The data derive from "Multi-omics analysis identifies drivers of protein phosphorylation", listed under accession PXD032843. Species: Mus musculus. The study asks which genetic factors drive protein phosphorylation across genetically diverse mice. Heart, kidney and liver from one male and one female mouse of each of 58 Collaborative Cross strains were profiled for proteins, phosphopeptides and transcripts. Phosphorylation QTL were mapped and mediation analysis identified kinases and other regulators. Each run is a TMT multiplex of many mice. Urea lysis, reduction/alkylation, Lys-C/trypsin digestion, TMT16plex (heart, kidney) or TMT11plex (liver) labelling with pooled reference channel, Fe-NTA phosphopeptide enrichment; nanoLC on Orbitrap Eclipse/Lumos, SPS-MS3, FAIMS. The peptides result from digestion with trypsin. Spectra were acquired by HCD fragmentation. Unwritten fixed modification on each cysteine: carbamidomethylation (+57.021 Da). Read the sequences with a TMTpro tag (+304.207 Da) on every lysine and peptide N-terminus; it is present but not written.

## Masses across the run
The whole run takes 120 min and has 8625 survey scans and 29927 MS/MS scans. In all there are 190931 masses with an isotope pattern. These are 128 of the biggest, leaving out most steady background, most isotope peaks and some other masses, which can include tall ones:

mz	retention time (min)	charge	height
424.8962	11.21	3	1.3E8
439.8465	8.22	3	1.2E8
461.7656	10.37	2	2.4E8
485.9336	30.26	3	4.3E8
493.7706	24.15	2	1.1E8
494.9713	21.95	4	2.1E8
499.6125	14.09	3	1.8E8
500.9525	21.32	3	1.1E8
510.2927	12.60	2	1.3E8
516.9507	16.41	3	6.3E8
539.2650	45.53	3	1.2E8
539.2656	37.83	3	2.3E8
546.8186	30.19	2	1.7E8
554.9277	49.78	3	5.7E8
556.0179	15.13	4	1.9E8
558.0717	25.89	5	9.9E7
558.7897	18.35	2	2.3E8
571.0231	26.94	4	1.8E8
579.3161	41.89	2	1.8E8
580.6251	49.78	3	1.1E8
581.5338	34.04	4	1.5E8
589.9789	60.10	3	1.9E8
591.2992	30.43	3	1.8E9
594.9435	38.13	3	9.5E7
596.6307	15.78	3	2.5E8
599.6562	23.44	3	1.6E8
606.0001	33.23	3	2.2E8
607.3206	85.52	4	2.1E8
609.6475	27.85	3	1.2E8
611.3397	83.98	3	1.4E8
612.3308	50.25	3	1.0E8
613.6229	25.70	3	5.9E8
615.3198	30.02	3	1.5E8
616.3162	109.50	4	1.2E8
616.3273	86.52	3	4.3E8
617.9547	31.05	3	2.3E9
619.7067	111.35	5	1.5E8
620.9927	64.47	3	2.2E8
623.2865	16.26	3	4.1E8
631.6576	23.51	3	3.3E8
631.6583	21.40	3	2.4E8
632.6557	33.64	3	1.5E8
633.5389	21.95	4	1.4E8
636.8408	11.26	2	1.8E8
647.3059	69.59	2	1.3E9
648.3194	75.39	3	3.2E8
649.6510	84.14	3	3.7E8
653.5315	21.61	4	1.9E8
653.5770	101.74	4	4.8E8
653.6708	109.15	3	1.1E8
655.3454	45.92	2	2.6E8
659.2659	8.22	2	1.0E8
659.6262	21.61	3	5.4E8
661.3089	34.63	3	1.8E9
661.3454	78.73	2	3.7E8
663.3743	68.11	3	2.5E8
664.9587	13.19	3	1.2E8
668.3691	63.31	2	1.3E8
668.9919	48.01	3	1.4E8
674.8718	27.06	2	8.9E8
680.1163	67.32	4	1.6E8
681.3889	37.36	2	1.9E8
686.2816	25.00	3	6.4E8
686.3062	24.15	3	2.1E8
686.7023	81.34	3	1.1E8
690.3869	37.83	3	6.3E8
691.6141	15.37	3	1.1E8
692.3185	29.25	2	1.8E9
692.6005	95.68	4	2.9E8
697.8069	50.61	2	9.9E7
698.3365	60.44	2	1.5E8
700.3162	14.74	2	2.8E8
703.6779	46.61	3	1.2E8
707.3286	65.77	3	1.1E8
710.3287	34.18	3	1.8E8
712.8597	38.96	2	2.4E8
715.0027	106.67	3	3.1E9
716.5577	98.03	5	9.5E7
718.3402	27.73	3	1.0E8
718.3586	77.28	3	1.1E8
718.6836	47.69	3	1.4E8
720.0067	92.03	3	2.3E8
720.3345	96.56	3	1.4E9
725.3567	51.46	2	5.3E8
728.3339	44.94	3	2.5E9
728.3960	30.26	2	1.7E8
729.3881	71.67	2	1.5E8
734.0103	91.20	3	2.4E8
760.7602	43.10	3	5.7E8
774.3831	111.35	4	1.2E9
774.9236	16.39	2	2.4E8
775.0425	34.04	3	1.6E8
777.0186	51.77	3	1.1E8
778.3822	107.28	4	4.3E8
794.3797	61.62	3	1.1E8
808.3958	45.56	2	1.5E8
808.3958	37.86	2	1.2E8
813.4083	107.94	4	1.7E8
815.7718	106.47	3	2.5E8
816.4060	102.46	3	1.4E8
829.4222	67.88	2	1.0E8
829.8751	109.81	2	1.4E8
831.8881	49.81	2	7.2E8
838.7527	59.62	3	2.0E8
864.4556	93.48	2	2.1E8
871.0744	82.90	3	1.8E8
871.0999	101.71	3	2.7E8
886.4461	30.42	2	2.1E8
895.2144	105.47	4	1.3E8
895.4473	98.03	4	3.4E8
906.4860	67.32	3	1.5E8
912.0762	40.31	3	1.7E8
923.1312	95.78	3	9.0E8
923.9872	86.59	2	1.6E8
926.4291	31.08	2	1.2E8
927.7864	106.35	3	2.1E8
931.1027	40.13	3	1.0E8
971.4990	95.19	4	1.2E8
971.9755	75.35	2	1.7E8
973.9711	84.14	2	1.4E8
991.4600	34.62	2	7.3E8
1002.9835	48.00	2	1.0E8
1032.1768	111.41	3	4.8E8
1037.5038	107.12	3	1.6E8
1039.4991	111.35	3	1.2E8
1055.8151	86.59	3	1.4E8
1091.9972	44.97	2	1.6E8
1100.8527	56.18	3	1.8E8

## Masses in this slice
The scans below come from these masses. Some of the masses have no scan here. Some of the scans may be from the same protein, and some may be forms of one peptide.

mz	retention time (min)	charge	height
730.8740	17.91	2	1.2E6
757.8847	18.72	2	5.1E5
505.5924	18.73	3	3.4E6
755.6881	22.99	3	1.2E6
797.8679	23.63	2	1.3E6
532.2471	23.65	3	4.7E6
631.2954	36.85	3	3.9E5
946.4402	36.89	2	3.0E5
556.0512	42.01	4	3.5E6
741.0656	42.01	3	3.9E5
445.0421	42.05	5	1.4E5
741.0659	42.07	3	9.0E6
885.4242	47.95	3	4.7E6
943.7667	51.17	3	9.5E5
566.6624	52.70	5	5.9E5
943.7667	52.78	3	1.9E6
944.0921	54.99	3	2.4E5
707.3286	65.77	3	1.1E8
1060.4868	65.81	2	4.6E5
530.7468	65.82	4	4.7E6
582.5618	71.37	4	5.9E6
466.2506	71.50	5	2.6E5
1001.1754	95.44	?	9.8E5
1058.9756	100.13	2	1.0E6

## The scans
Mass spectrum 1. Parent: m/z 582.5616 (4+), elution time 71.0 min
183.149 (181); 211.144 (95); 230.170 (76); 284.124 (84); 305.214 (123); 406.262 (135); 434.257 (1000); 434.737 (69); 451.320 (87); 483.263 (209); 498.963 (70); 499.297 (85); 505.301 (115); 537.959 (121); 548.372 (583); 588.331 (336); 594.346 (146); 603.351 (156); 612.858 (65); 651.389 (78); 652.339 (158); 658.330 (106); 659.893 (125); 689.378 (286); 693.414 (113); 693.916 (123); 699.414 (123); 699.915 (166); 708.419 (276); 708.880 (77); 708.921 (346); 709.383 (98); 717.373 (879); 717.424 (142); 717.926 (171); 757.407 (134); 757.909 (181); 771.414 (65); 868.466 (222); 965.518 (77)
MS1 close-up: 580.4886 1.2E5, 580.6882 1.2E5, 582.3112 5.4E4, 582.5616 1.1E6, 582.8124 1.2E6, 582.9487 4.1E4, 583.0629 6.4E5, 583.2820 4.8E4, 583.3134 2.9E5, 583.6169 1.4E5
Suggested sequence: EPGEPPLFSRPST(+79.97)PK
Confidence in the match: tentative, 60%
Lower-ranked matches: EPGEPPLFSRPS(+79.97)TPK, doubtful, 20%; EPGEPPLFS(+79.97)RPSTPK, doubtful, 20%
Localization is not certain.
From: Striated muscle-specific serine/threonine-protein kinase (Speg, Q62407)
Annotated peaks, assuming the first:
451.320,y1
548.372,y2
652.339,y8^2
708.880,y9^2
757.407,y10^2
434.257,b1
588.331,b3
717.373,b4
603.351,y8-H3PO4^2
659.893,y9-H3PO4^2
708.419,y10-H3PO4^2
406.262,a1
689.378,a4
183.149,int. PL-CO
211.144,int. PL
284.124,int. PGE
305.214,whole tag
708.921,y10-H3PO4^2 isotope
709.383,y9^2 isotope
757.909,y10^2 isotope

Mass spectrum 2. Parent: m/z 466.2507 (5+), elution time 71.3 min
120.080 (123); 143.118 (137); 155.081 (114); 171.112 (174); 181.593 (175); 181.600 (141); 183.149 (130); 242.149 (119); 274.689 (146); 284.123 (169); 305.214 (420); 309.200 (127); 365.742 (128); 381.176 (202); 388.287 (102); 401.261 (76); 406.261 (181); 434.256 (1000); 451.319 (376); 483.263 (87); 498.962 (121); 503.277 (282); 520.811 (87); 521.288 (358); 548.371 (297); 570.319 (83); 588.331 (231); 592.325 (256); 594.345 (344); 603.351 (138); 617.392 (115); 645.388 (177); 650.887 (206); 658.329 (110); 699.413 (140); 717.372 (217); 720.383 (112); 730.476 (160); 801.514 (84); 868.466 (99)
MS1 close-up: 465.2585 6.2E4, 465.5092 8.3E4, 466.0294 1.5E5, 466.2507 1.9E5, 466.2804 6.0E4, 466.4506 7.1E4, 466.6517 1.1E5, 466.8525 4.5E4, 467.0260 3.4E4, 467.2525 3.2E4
Suggested sequence: EPGEPPLFSRPST(+79.97)PK
Confidence in the match: tentative, 40%
Lower-ranked matches: EPGEPPLFS(+79.97)RPSTPK, doubtful, 30%; EPGEPPLFSRPS(+79.97)TPK, doubtful, 20%
Localization is not certain.
From: Striated muscle-specific serine/threonine-protein kinase (Speg, Q62407)
Annotated peaks, assuming the first:
451.319,y1
548.371,y2
274.689,y2^2
434.256,b1
588.331,b3
717.372,b4
603.351,y8-H3PO4^2
570.319,b3-H2O
406.261,a1
284.123,int. PGE
381.176,int. PGEP
120.080,F immonium
305.214,whole tag

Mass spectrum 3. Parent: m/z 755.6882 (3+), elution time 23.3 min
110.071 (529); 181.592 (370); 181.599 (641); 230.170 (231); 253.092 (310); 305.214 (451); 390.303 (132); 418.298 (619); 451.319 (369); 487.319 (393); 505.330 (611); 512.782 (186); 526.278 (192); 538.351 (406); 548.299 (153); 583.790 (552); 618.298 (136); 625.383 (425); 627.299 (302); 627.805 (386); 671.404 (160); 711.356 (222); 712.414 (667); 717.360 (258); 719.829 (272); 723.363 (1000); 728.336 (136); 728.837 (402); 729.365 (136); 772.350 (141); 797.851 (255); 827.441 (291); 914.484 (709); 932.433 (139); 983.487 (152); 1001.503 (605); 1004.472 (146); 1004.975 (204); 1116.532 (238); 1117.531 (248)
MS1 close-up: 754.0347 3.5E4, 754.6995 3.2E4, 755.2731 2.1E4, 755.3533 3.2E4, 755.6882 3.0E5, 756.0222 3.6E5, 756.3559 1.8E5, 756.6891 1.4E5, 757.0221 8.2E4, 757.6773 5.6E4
Suggested sequence: LSPS(+79.97)QDHDSSDSSSK
Confidence in the match: fairly confident, 85%
Lower-ranked matches: LS(+79.97)PSQDHDSSDSSSK, doubtful, 15%
Localization is not certain.
From: Striated muscle-specific serine/threonine-protein kinase (Speg, Q62407)
Annotated peaks, assuming the first:
451.319,y1
538.351,y2
625.383,y3
712.414,y4
827.441,y5
1001.503,y7
1116.532,y8
627.299,y9^2
418.298,b1
505.330,b2
983.487,y7-H2O
618.298,y9-H2O^2
487.319,b2-H2O
671.404,b4-H3PO4
526.278,b7-H3PO4^2
583.790,b8-H3PO4^2
728.336,b11-H3PO4^2
390.303,a1
253.092,int. DH
110.071,H immonium
305.214,whole tag
627.805,y9^2 isotope
1117.531,y8 isotope

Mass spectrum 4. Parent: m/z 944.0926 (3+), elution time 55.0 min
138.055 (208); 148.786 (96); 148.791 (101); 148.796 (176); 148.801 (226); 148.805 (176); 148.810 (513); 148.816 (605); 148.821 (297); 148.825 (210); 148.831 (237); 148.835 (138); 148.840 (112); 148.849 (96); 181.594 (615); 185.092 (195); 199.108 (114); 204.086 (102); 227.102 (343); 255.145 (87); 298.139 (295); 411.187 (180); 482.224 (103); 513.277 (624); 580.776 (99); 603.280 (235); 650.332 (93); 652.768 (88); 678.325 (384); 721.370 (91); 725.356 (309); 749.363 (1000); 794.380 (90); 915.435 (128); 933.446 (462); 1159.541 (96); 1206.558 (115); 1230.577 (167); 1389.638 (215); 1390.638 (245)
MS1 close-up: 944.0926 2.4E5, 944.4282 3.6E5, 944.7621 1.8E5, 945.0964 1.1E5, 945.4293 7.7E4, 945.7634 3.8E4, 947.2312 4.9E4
Suggested sequence: DQ(+0.98)EAPSPEALPSPGQES(+79.97)PDGPSPR
Confidence in the match: fairly confident, 90%
From: Striated muscle-specific serine/threonine-protein kinase (Speg, Q62407)
Annotated peaks:
513.277,y5
725.356,y7
678.325,b3
749.363,b4
933.446,b6
1159.541,b8
1230.577,b9
255.145,y2-NH3
794.380,y8-H3PO4
603.280,y12-H3PO4^2
1389.638,y14-H3PO4
915.435,b6-H2O
650.332,a3
721.370,a4
185.092,int. PS
199.108,int. PE-CO
227.102,int. PE
298.139,int. EAP
411.187,int. PSPE
482.224,int. PSPEA
1390.638,y14-H3PO4 isotope

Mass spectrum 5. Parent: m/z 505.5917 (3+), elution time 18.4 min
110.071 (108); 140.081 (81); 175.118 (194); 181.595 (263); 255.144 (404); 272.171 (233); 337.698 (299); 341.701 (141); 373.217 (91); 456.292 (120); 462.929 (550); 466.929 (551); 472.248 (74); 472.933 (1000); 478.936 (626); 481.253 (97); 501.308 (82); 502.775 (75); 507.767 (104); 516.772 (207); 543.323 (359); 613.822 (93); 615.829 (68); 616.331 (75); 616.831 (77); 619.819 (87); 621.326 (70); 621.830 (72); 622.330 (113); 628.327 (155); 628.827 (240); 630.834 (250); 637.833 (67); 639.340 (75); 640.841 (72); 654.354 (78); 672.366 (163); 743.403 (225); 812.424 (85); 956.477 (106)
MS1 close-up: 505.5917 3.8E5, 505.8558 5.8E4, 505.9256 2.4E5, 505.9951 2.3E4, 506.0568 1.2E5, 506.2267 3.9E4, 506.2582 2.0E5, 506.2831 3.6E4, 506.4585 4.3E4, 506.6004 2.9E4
Suggested sequence: RGSS(+79.97)AESALPR
Confidence in the match: fairly confident, 90%
Lower-ranked matches: RGS(+79.97)SAESALPR, doubtful, 5%
Localization is not certain.
From: Striated muscle-specific serine/threonine-protein kinase (Speg, Q62407)
Annotated peaks, assuming the first:
175.118,y1
272.171,y2
456.292,y4
543.323,y5
672.366,y6
743.403,y7
255.144,y2-NH3
654.354,y6-H2O
812.424,y8-H3PO4
956.477,y10-H3PO4
501.308,b2-NH3
337.698,b4-H3PO4^2
373.217,b5-H3PO4^2
481.253,b7-H3PO4^2
516.772,b8-H3PO4^2
472.933,precursor-H3PO4^3

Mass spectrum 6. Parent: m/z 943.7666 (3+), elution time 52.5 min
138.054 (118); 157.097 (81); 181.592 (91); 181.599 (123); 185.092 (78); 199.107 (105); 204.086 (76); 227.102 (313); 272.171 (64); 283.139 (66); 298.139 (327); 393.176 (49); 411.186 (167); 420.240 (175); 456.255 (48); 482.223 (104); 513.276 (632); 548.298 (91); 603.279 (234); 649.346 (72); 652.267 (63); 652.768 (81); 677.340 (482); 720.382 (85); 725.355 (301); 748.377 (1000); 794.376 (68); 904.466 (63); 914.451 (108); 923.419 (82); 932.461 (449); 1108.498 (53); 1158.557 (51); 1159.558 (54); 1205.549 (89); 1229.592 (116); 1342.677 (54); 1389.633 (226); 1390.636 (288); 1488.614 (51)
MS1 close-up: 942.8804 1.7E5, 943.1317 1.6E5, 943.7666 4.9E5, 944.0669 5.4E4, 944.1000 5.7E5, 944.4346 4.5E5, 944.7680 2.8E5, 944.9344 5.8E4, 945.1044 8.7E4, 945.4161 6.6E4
Compared with scan 4, the neutral mass is about 0.98 Da lighter. Recurring here: scan 4's y5 and y7. Moved by the same mass: scan 4's b3 to 677.340, b4 to 748.377, b6 to 932.461, b8 to 1158.557, b9 to 1229.592.
Suggested sequence: DQEAPSPEALPSPGQES(+79.97)PDGPSPR
Confidence in the match: confident, 99%
From: Striated muscle-specific serine/threonine-protein kinase (Speg, Q62407)
Annotated peaks:
272.171,y2
456.255,y4
513.276,y5
725.355,y7
652.267,y12^2
420.240,b1
548.298,b2
677.340,b3
748.377,b4
932.461,b6
1158.557,b8
1229.592,b9
1342.677,b10
794.376,y8-H3PO4
923.419,y9-H3PO4
1108.498,y11-H3PO4
603.279,y12-H3PO4^2
1389.633,y14-H3PO4
914.451,b6-H2O
649.346,a3
720.382,a4
904.466,a6
157.097,int. PS-CO
185.092,int. PS
199.107,int. PE-CO
227.102,int. PE
283.139,int. PGQ
298.139,int. EAP
411.186,int. PSPE
482.223,int. PSPEA
652.768,y12^2 isotope
1159.558,b8 isotope
1390.636,y14-H3PO4 isotope

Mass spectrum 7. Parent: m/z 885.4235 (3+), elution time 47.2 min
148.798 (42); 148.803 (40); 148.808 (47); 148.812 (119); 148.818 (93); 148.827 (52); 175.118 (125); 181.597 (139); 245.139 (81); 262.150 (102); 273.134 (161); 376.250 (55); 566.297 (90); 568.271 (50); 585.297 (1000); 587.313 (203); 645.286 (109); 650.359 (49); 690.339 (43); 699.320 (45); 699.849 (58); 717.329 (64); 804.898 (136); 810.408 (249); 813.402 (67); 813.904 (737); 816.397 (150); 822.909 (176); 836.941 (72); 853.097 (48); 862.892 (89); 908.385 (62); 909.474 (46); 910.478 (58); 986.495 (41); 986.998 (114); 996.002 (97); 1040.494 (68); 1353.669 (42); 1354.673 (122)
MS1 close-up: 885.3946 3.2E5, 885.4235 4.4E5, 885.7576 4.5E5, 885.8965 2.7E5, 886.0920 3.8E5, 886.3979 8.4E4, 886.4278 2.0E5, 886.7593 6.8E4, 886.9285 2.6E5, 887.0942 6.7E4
Suggested sequence: AIQECRS(+79.97)PVPPYTADPPESR
Confidence in the match: fairly confident, 85%
From: Striated muscle-specific serine/threonine-protein kinase (Speg, Q62407)
Annotated peaks:
175.118,y1
262.150,y2
585.297,y5
376.250,b1
568.271,y5-NH3
566.297,b7-H3PO4^2
986.495,b15-H3PO4^2
645.286,int. PPYTAD

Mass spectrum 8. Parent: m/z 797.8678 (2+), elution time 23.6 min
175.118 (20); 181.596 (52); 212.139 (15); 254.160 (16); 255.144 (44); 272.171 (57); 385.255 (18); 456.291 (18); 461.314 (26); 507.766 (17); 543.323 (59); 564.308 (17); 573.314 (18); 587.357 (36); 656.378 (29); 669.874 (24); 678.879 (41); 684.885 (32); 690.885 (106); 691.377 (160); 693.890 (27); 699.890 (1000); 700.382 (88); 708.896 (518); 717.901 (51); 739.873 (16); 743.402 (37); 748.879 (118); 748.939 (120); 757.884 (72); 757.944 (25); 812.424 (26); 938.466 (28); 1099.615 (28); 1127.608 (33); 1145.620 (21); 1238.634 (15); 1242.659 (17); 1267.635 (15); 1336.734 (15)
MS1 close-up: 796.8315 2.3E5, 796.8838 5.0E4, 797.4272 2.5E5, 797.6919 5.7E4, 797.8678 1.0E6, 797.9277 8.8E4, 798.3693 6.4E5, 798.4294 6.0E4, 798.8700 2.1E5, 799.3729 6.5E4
Compared with scan 5, this peptide measures about 79.97 Da heavier. The peaks in common include that scan's y1, y2, y4, y5 and y7.
Suggested sequence: RGS(+79.97)S(+79.97)AESALPR
Confidence in the match: fairly confident, 90%
From: Striated muscle-specific serine/threonine-protein kinase (Speg, Q62407)
Annotated peaks:
175.118,y1
272.171,y2
385.255,y3
456.291,y4
543.323,y5
743.402,y7
461.314,b1
254.160,y2-H2O
255.144,y2-NH3
812.424,y8-H3PO4
587.357,b3-H3PO4
748.879,precursor-H3PO4^2

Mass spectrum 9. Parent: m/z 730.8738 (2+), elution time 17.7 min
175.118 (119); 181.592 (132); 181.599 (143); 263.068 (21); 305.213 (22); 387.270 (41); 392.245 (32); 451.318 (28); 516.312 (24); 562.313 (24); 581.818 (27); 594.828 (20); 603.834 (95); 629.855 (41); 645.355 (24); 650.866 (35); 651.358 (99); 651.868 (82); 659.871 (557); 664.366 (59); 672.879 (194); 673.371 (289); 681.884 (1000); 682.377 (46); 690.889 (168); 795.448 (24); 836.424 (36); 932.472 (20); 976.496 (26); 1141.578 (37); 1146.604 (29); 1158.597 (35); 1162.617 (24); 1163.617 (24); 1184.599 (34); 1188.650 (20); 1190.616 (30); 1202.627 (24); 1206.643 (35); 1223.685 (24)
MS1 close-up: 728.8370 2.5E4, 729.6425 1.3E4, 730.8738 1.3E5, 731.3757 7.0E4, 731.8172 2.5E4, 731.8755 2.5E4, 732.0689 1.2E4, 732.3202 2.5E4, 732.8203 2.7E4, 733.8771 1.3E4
Suggested sequence: STS(+79.97)REELVR
Confidence in the match: tentative, 55%
Lower-ranked matches: ST(+79.97)SREELVR, doubtful, 35%; S(+79.97)TSREELVR, doubtful, 5%
Localization is not certain.
From: Striated muscle-specific serine/threonine-protein kinase (Speg, Q62407)
Annotated peaks, assuming the first:
175.118,y1
387.270,y3
516.312,y4
645.355,y5
392.245,b1
562.313,b3-H3PO4
976.496,b6-H3PO4
1188.650,b8-H3PO4
594.828,b8-H3PO4^2
681.884,precursor-H3PO4^2
305.213,whole tag

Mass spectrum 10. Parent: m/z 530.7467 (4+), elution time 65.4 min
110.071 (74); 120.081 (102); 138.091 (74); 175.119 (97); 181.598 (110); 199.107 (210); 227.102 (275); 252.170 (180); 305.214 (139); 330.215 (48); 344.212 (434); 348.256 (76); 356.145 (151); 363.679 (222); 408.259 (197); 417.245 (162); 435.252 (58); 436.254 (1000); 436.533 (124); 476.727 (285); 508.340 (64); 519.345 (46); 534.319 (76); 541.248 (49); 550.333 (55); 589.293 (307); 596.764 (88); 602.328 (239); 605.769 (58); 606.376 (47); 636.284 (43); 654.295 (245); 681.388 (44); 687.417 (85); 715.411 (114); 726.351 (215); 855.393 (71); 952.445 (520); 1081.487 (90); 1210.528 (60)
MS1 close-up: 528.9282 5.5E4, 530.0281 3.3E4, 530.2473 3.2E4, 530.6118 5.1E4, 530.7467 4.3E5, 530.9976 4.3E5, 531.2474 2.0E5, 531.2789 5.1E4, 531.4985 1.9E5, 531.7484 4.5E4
Suggested sequence: MPS(+79.97)IPEEPEHGDLER
Confidence in the match: confident, 99%
From: Striated muscle-specific serine/threonine-protein kinase (Speg, Q62407)
Annotated peaks:
175.119,y1
417.245,y3
589.293,y5
726.351,y6
363.679,y6^2
855.393,y7
952.445,y8
476.727,y8^2
1081.487,y9
541.248,y9^2
1210.528,y10
605.769,y10^2
654.295,y11^2
436.533,y11^3
436.254,b1
596.764,y10-H2O^2
602.328,b3-H3PO4
715.411,b4-H3PO4
408.259,a1
199.107,int. PE-CO
227.102,int. PE
356.145,int. PEE
110.071,H immonium
305.214,whole tag

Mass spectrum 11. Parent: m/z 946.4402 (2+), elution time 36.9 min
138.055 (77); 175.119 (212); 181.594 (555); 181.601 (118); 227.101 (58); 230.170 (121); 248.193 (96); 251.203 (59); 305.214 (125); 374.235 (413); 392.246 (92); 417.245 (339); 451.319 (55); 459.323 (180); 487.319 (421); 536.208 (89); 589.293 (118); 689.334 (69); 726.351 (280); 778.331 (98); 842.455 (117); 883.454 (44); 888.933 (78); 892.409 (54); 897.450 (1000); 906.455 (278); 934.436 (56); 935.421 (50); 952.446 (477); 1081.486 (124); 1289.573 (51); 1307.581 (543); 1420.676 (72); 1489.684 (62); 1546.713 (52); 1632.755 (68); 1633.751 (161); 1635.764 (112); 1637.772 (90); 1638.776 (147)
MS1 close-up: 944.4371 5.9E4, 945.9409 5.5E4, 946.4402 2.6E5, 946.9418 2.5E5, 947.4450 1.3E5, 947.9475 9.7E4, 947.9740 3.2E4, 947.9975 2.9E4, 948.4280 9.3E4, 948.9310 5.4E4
Relative to scan 10, the neutral mass is about 228.09 Da lighter. The peaks in common include scan 10's y1, y3, y5, y6, y8 and y9.
Suggested sequence: S(+79.97)IPEEPEHGDLER
Confidence in the match: confident, 99%
From: Striated muscle-specific serine/threonine-protein kinase (Speg, Q62407)
Annotated peaks:
175.119,y1
417.245,y3
589.293,y5
726.351,y6
952.446,y8
1081.486,y9
1307.581,y11
1420.676,y12
934.436,y8-H2O
935.421,y8-NH3
1289.573,y11-H2O
487.319,b2-H3PO4
842.455,b5-H3PO4
689.334,b10-H3PO4^2
897.450,precursor-H3PO4^2
227.101,int. PE
536.208,int. PEHGD
305.214,whole tag

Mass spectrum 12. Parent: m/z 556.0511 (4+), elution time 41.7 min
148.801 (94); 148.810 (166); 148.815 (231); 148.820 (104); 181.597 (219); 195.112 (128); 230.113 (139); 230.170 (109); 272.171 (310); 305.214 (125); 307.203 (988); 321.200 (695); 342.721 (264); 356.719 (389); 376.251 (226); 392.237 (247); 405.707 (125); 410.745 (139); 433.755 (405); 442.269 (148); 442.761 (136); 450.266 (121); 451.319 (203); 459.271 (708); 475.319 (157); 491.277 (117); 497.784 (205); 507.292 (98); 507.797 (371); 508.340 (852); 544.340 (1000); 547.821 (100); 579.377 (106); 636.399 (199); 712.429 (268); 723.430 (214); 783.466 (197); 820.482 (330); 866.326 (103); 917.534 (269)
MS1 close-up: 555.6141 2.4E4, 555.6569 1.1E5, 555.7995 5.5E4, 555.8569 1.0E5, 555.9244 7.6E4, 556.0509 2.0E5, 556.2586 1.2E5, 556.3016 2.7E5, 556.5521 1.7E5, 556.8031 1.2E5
Suggested sequence: AVS(+79.97)PAATQPPPPSGAGK
Confidence in the match: confident, 99%
From: Striated muscle-specific serine/threonine-protein kinase (Speg, Q62407)
Annotated peaks:
451.319,y1
508.340,y2
579.377,y3
636.399,y4
723.430,y5
820.482,y6
410.745,y6^2
917.534,y7
459.271,y7^2
507.797,y8^2
376.251,b1
475.319,b2
450.266,y7-H2O^2
544.340,b3-H3PO4
712.429,b5-H3PO4
783.466,b6-H3PO4
195.112,int. PP
230.113,int. TQ
305.214,whole tag

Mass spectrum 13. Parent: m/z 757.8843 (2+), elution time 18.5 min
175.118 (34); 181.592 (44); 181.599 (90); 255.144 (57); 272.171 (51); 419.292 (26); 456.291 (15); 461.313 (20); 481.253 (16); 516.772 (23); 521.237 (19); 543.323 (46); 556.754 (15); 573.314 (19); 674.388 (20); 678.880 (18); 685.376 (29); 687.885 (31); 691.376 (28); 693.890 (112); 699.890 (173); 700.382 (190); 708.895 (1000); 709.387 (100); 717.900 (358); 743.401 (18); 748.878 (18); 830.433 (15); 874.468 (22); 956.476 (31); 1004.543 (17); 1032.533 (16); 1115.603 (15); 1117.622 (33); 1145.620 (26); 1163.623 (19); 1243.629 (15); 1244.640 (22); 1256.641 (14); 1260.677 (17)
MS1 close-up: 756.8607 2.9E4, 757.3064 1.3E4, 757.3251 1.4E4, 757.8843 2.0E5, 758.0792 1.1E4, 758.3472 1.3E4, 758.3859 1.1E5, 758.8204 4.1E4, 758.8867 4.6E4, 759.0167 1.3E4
Same neutral mass as scan 5, in a different charge state and at about the same time. A modification may sit on another residue here, which would move the fragments between the two sites. Recurring here: scan 5's y1, y2, y4, y5 and y7.
Suggested sequence: RGS(+79.97)SAESALPR
Confidence in the match: fairly confident, 90%
Lower-ranked matches: RGSS(+79.97)AESALPR, doubtful, 5%
Localization is not certain.
From: Striated muscle-specific serine/threonine-protein kinase (Speg, Q62407)
Annotated peaks, assuming the first:
175.118,y1
272.171,y2
456.291,y4
543.323,y5
743.401,y7
830.433,y8
461.313,b1
255.144,y2-NH3
956.476,y10-H3PO4
674.388,b4-H3PO4
874.468,b6-H3PO4
481.253,b7-H3PO4^2
521.237,b7-H2O^2
1032.533,b8-H3PO4
516.772,b8-H3PO4^2
556.754,b8-H2O^2
1145.620,b9-H3PO4
573.314,b9-H3PO4^2
708.895,precursor-H3PO4^2
748.878,precursor-H2O^2

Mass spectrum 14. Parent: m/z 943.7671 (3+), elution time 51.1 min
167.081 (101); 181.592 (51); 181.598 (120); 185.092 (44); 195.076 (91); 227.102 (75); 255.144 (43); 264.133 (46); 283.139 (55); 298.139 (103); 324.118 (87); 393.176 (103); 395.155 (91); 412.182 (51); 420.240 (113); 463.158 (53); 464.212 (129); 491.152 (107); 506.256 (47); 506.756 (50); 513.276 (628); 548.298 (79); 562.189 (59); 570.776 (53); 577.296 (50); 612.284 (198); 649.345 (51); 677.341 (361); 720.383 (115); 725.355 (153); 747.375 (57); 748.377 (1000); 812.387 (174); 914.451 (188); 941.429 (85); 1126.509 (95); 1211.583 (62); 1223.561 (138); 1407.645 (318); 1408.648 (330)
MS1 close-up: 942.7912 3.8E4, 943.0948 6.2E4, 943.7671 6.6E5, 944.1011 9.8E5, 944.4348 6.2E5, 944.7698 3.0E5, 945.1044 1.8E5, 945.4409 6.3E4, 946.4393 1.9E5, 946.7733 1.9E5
Same precursor as scan 6. A modification may sit on another residue here, which would move the fragments between the two sites. The peaks in common include scan 6's b1, b2, b3, b4, y5 and y7.
Suggested sequence: DQEAPS(+79.97)PEALPSPGQESPDGPSPR
Confidence in the match: confident, 99%
From: Striated muscle-specific serine/threonine-protein kinase (Speg, Q62407)
Annotated peaks:
513.276,y5
725.355,y7
812.387,y8
941.429,y9
1126.509,y11
1223.561,y12
612.284,y12^2
1407.645,y14
420.240,b1
548.298,b2
677.341,b3
748.377,b4
255.144,y2-NH3
914.451,b6-H3PO4
1211.583,b9-H3PO4
649.345,a3
720.383,a4
167.081,int. PS-H2O
185.092,int. PS
227.102,int. PE
283.139,int. PGQ
298.139,int. EAP
412.182,int. PGQE
491.152,int. PS(+79.97)PE
562.189,int. PS(+79.97)PEA
1408.648,y14 isotope

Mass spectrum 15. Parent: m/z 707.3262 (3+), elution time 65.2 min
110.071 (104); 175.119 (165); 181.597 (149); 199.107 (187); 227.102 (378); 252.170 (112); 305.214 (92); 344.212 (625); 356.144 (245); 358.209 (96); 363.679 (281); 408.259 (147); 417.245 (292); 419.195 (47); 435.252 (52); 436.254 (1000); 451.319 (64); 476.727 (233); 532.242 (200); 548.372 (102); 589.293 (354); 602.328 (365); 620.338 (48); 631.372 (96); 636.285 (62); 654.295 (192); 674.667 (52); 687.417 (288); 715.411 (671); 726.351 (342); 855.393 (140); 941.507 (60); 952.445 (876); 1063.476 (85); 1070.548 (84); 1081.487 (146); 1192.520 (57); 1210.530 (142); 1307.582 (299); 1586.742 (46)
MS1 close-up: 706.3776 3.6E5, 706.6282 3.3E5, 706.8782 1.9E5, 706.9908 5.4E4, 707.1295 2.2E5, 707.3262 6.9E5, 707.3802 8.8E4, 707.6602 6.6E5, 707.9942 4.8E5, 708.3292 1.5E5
The same neutral mass as scan 10, in a different charge state and at about the same time. Shared peaks include scan 10's y6, y6^2, y7, y8, y8^2, y9, y10 and y11^2.
Suggested sequence: MPS(+79.97)IPEEPEHGDLER
Confidence in the match: confident, 99%
From: Striated muscle-specific serine/threonine-protein kinase (Speg, Q62407)
Annotated peaks:
175.119,y1
417.245,y3
589.293,y5
726.351,y6
363.679,y6^2
855.393,y7
952.445,y8
476.727,y8^2
1081.487,y9
1210.530,y10
1307.582,y11
654.295,y11^2
436.254,b1
419.195,y7-H2O^2
1063.476,y9-H2O
532.242,y9-H2O^2
1192.520,y10-H2O
1586.742,y14-H3PO4
602.328,b3-H3PO4
715.411,b4-H3PO4
941.507,b6-H3PO4
1070.548,b7-H3PO4
408.259,a1
674.667,precursor-H3PO4^3
199.107,int. PE-CO
227.102,int. PE
356.144,int. PEE
110.071,H immonium
305.214,whole tag

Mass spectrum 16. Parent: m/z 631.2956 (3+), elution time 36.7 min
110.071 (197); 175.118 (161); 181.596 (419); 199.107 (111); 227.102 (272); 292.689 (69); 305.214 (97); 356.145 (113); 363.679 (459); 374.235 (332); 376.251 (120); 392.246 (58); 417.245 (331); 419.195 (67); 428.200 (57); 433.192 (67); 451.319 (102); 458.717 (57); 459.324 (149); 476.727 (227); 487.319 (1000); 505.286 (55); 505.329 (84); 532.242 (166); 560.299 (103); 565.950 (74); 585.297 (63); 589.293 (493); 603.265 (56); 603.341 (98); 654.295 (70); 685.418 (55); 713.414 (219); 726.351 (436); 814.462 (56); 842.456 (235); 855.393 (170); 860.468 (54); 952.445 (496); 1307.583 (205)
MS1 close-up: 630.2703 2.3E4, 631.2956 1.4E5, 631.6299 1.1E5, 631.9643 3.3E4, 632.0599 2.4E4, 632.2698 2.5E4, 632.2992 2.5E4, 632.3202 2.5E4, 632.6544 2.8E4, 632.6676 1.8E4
Same neutral mass as scan 11, in a different charge state and at about the same time. Shared peaks include that scan's y1, y3, y5, y6, y8 and y11.
Suggested sequence: S(+79.97)IPEEPEHGDLER
Confidence in the match: confident, 99%
From: Striated muscle-specific serine/threonine-protein kinase (Speg, Q62407)
Annotated peaks:
175.118,y1
417.245,y3
589.293,y5
726.351,y6
363.679,y6^2
855.393,y7
428.200,y7^2
952.445,y8
476.727,y8^2
1307.583,y11
654.295,y11^2
585.297,b2
419.195,y7-H2O^2
532.242,y9-H2O^2
487.319,b2-H3PO4
713.414,b4-H3PO4
842.456,b5-H3PO4
199.107,int. PE-CO
227.102,int. PE
356.145,int. PEE
110.071,H immonium
305.214,whole tag

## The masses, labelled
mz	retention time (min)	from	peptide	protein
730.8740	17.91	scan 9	STS(+79.97)REELVR (site uncertain)	Speg
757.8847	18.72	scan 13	RGS(+79.97)SAESALPR (site uncertain)	Speg
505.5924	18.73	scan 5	RGSS(+79.97)AESALPR (site uncertain)	Speg
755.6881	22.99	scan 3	LSPS(+79.97)QDHDSSDSSSK (site uncertain)	Speg
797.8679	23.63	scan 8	RGS(+79.97)S(+79.97)AESALPR	Speg
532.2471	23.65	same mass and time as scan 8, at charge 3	RGS(+79.97)S(+79.97)AESALPR	Speg
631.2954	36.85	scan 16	S(+79.97)IPEEPEHGDLER	Speg
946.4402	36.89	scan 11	S(+79.97)IPEEPEHGDLER	Speg
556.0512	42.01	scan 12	AVS(+79.97)PAATQPPPPSGAGK	Speg
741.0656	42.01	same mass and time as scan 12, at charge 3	AVS(+79.97)PAATQPPPPSGAGK	Speg
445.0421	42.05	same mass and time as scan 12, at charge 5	AVS(+79.97)PAATQPPPPSGAGK	Speg
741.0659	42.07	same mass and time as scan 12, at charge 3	AVS(+79.97)PAATQPPPPSGAGK	Speg
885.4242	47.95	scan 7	AIQECRS(+79.97)PVPPYTADPPESR	Speg
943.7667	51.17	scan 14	DQEAPS(+79.97)PEALPSPGQESPDGPSPR	Speg
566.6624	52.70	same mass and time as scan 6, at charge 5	DQEAPSPEALPSPGQES(+79.97)PDGPSPR	Speg
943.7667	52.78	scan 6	DQEAPSPEALPSPGQES(+79.97)PDGPSPR	Speg
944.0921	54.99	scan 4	DQ(+0.98)EAPSPEALPSPGQES(+79.97)PDGPSPR	Speg
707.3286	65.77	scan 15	MPS(+79.97)IPEEPEHGDLER	Speg
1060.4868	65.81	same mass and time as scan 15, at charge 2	MPS(+79.97)IPEEPEHGDLER	Speg
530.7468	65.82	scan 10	MPS(+79.97)IPEEPEHGDLER	Speg
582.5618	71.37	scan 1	EPGEPPLFSRPST(+79.97)PK (site uncertain)	Speg
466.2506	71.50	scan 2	EPGEPPLFSRPST(+79.97)PK (site uncertain)	Speg
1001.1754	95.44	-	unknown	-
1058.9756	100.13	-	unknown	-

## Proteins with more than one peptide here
- Scans 1, 2, 3, 4, 5, 6, 7, 8, 9, 10, 11, 12, 13, 14, 15 and 16: 9 peptides of Striated muscle-specific serine/threonine-protein kinase (Speg, Q62407). These scans cover residues 509-517, 534-548, 552-568, 608-627, 857-871, 1175-1189, 1988-2011 and 2017-2027 of its 3262 residues.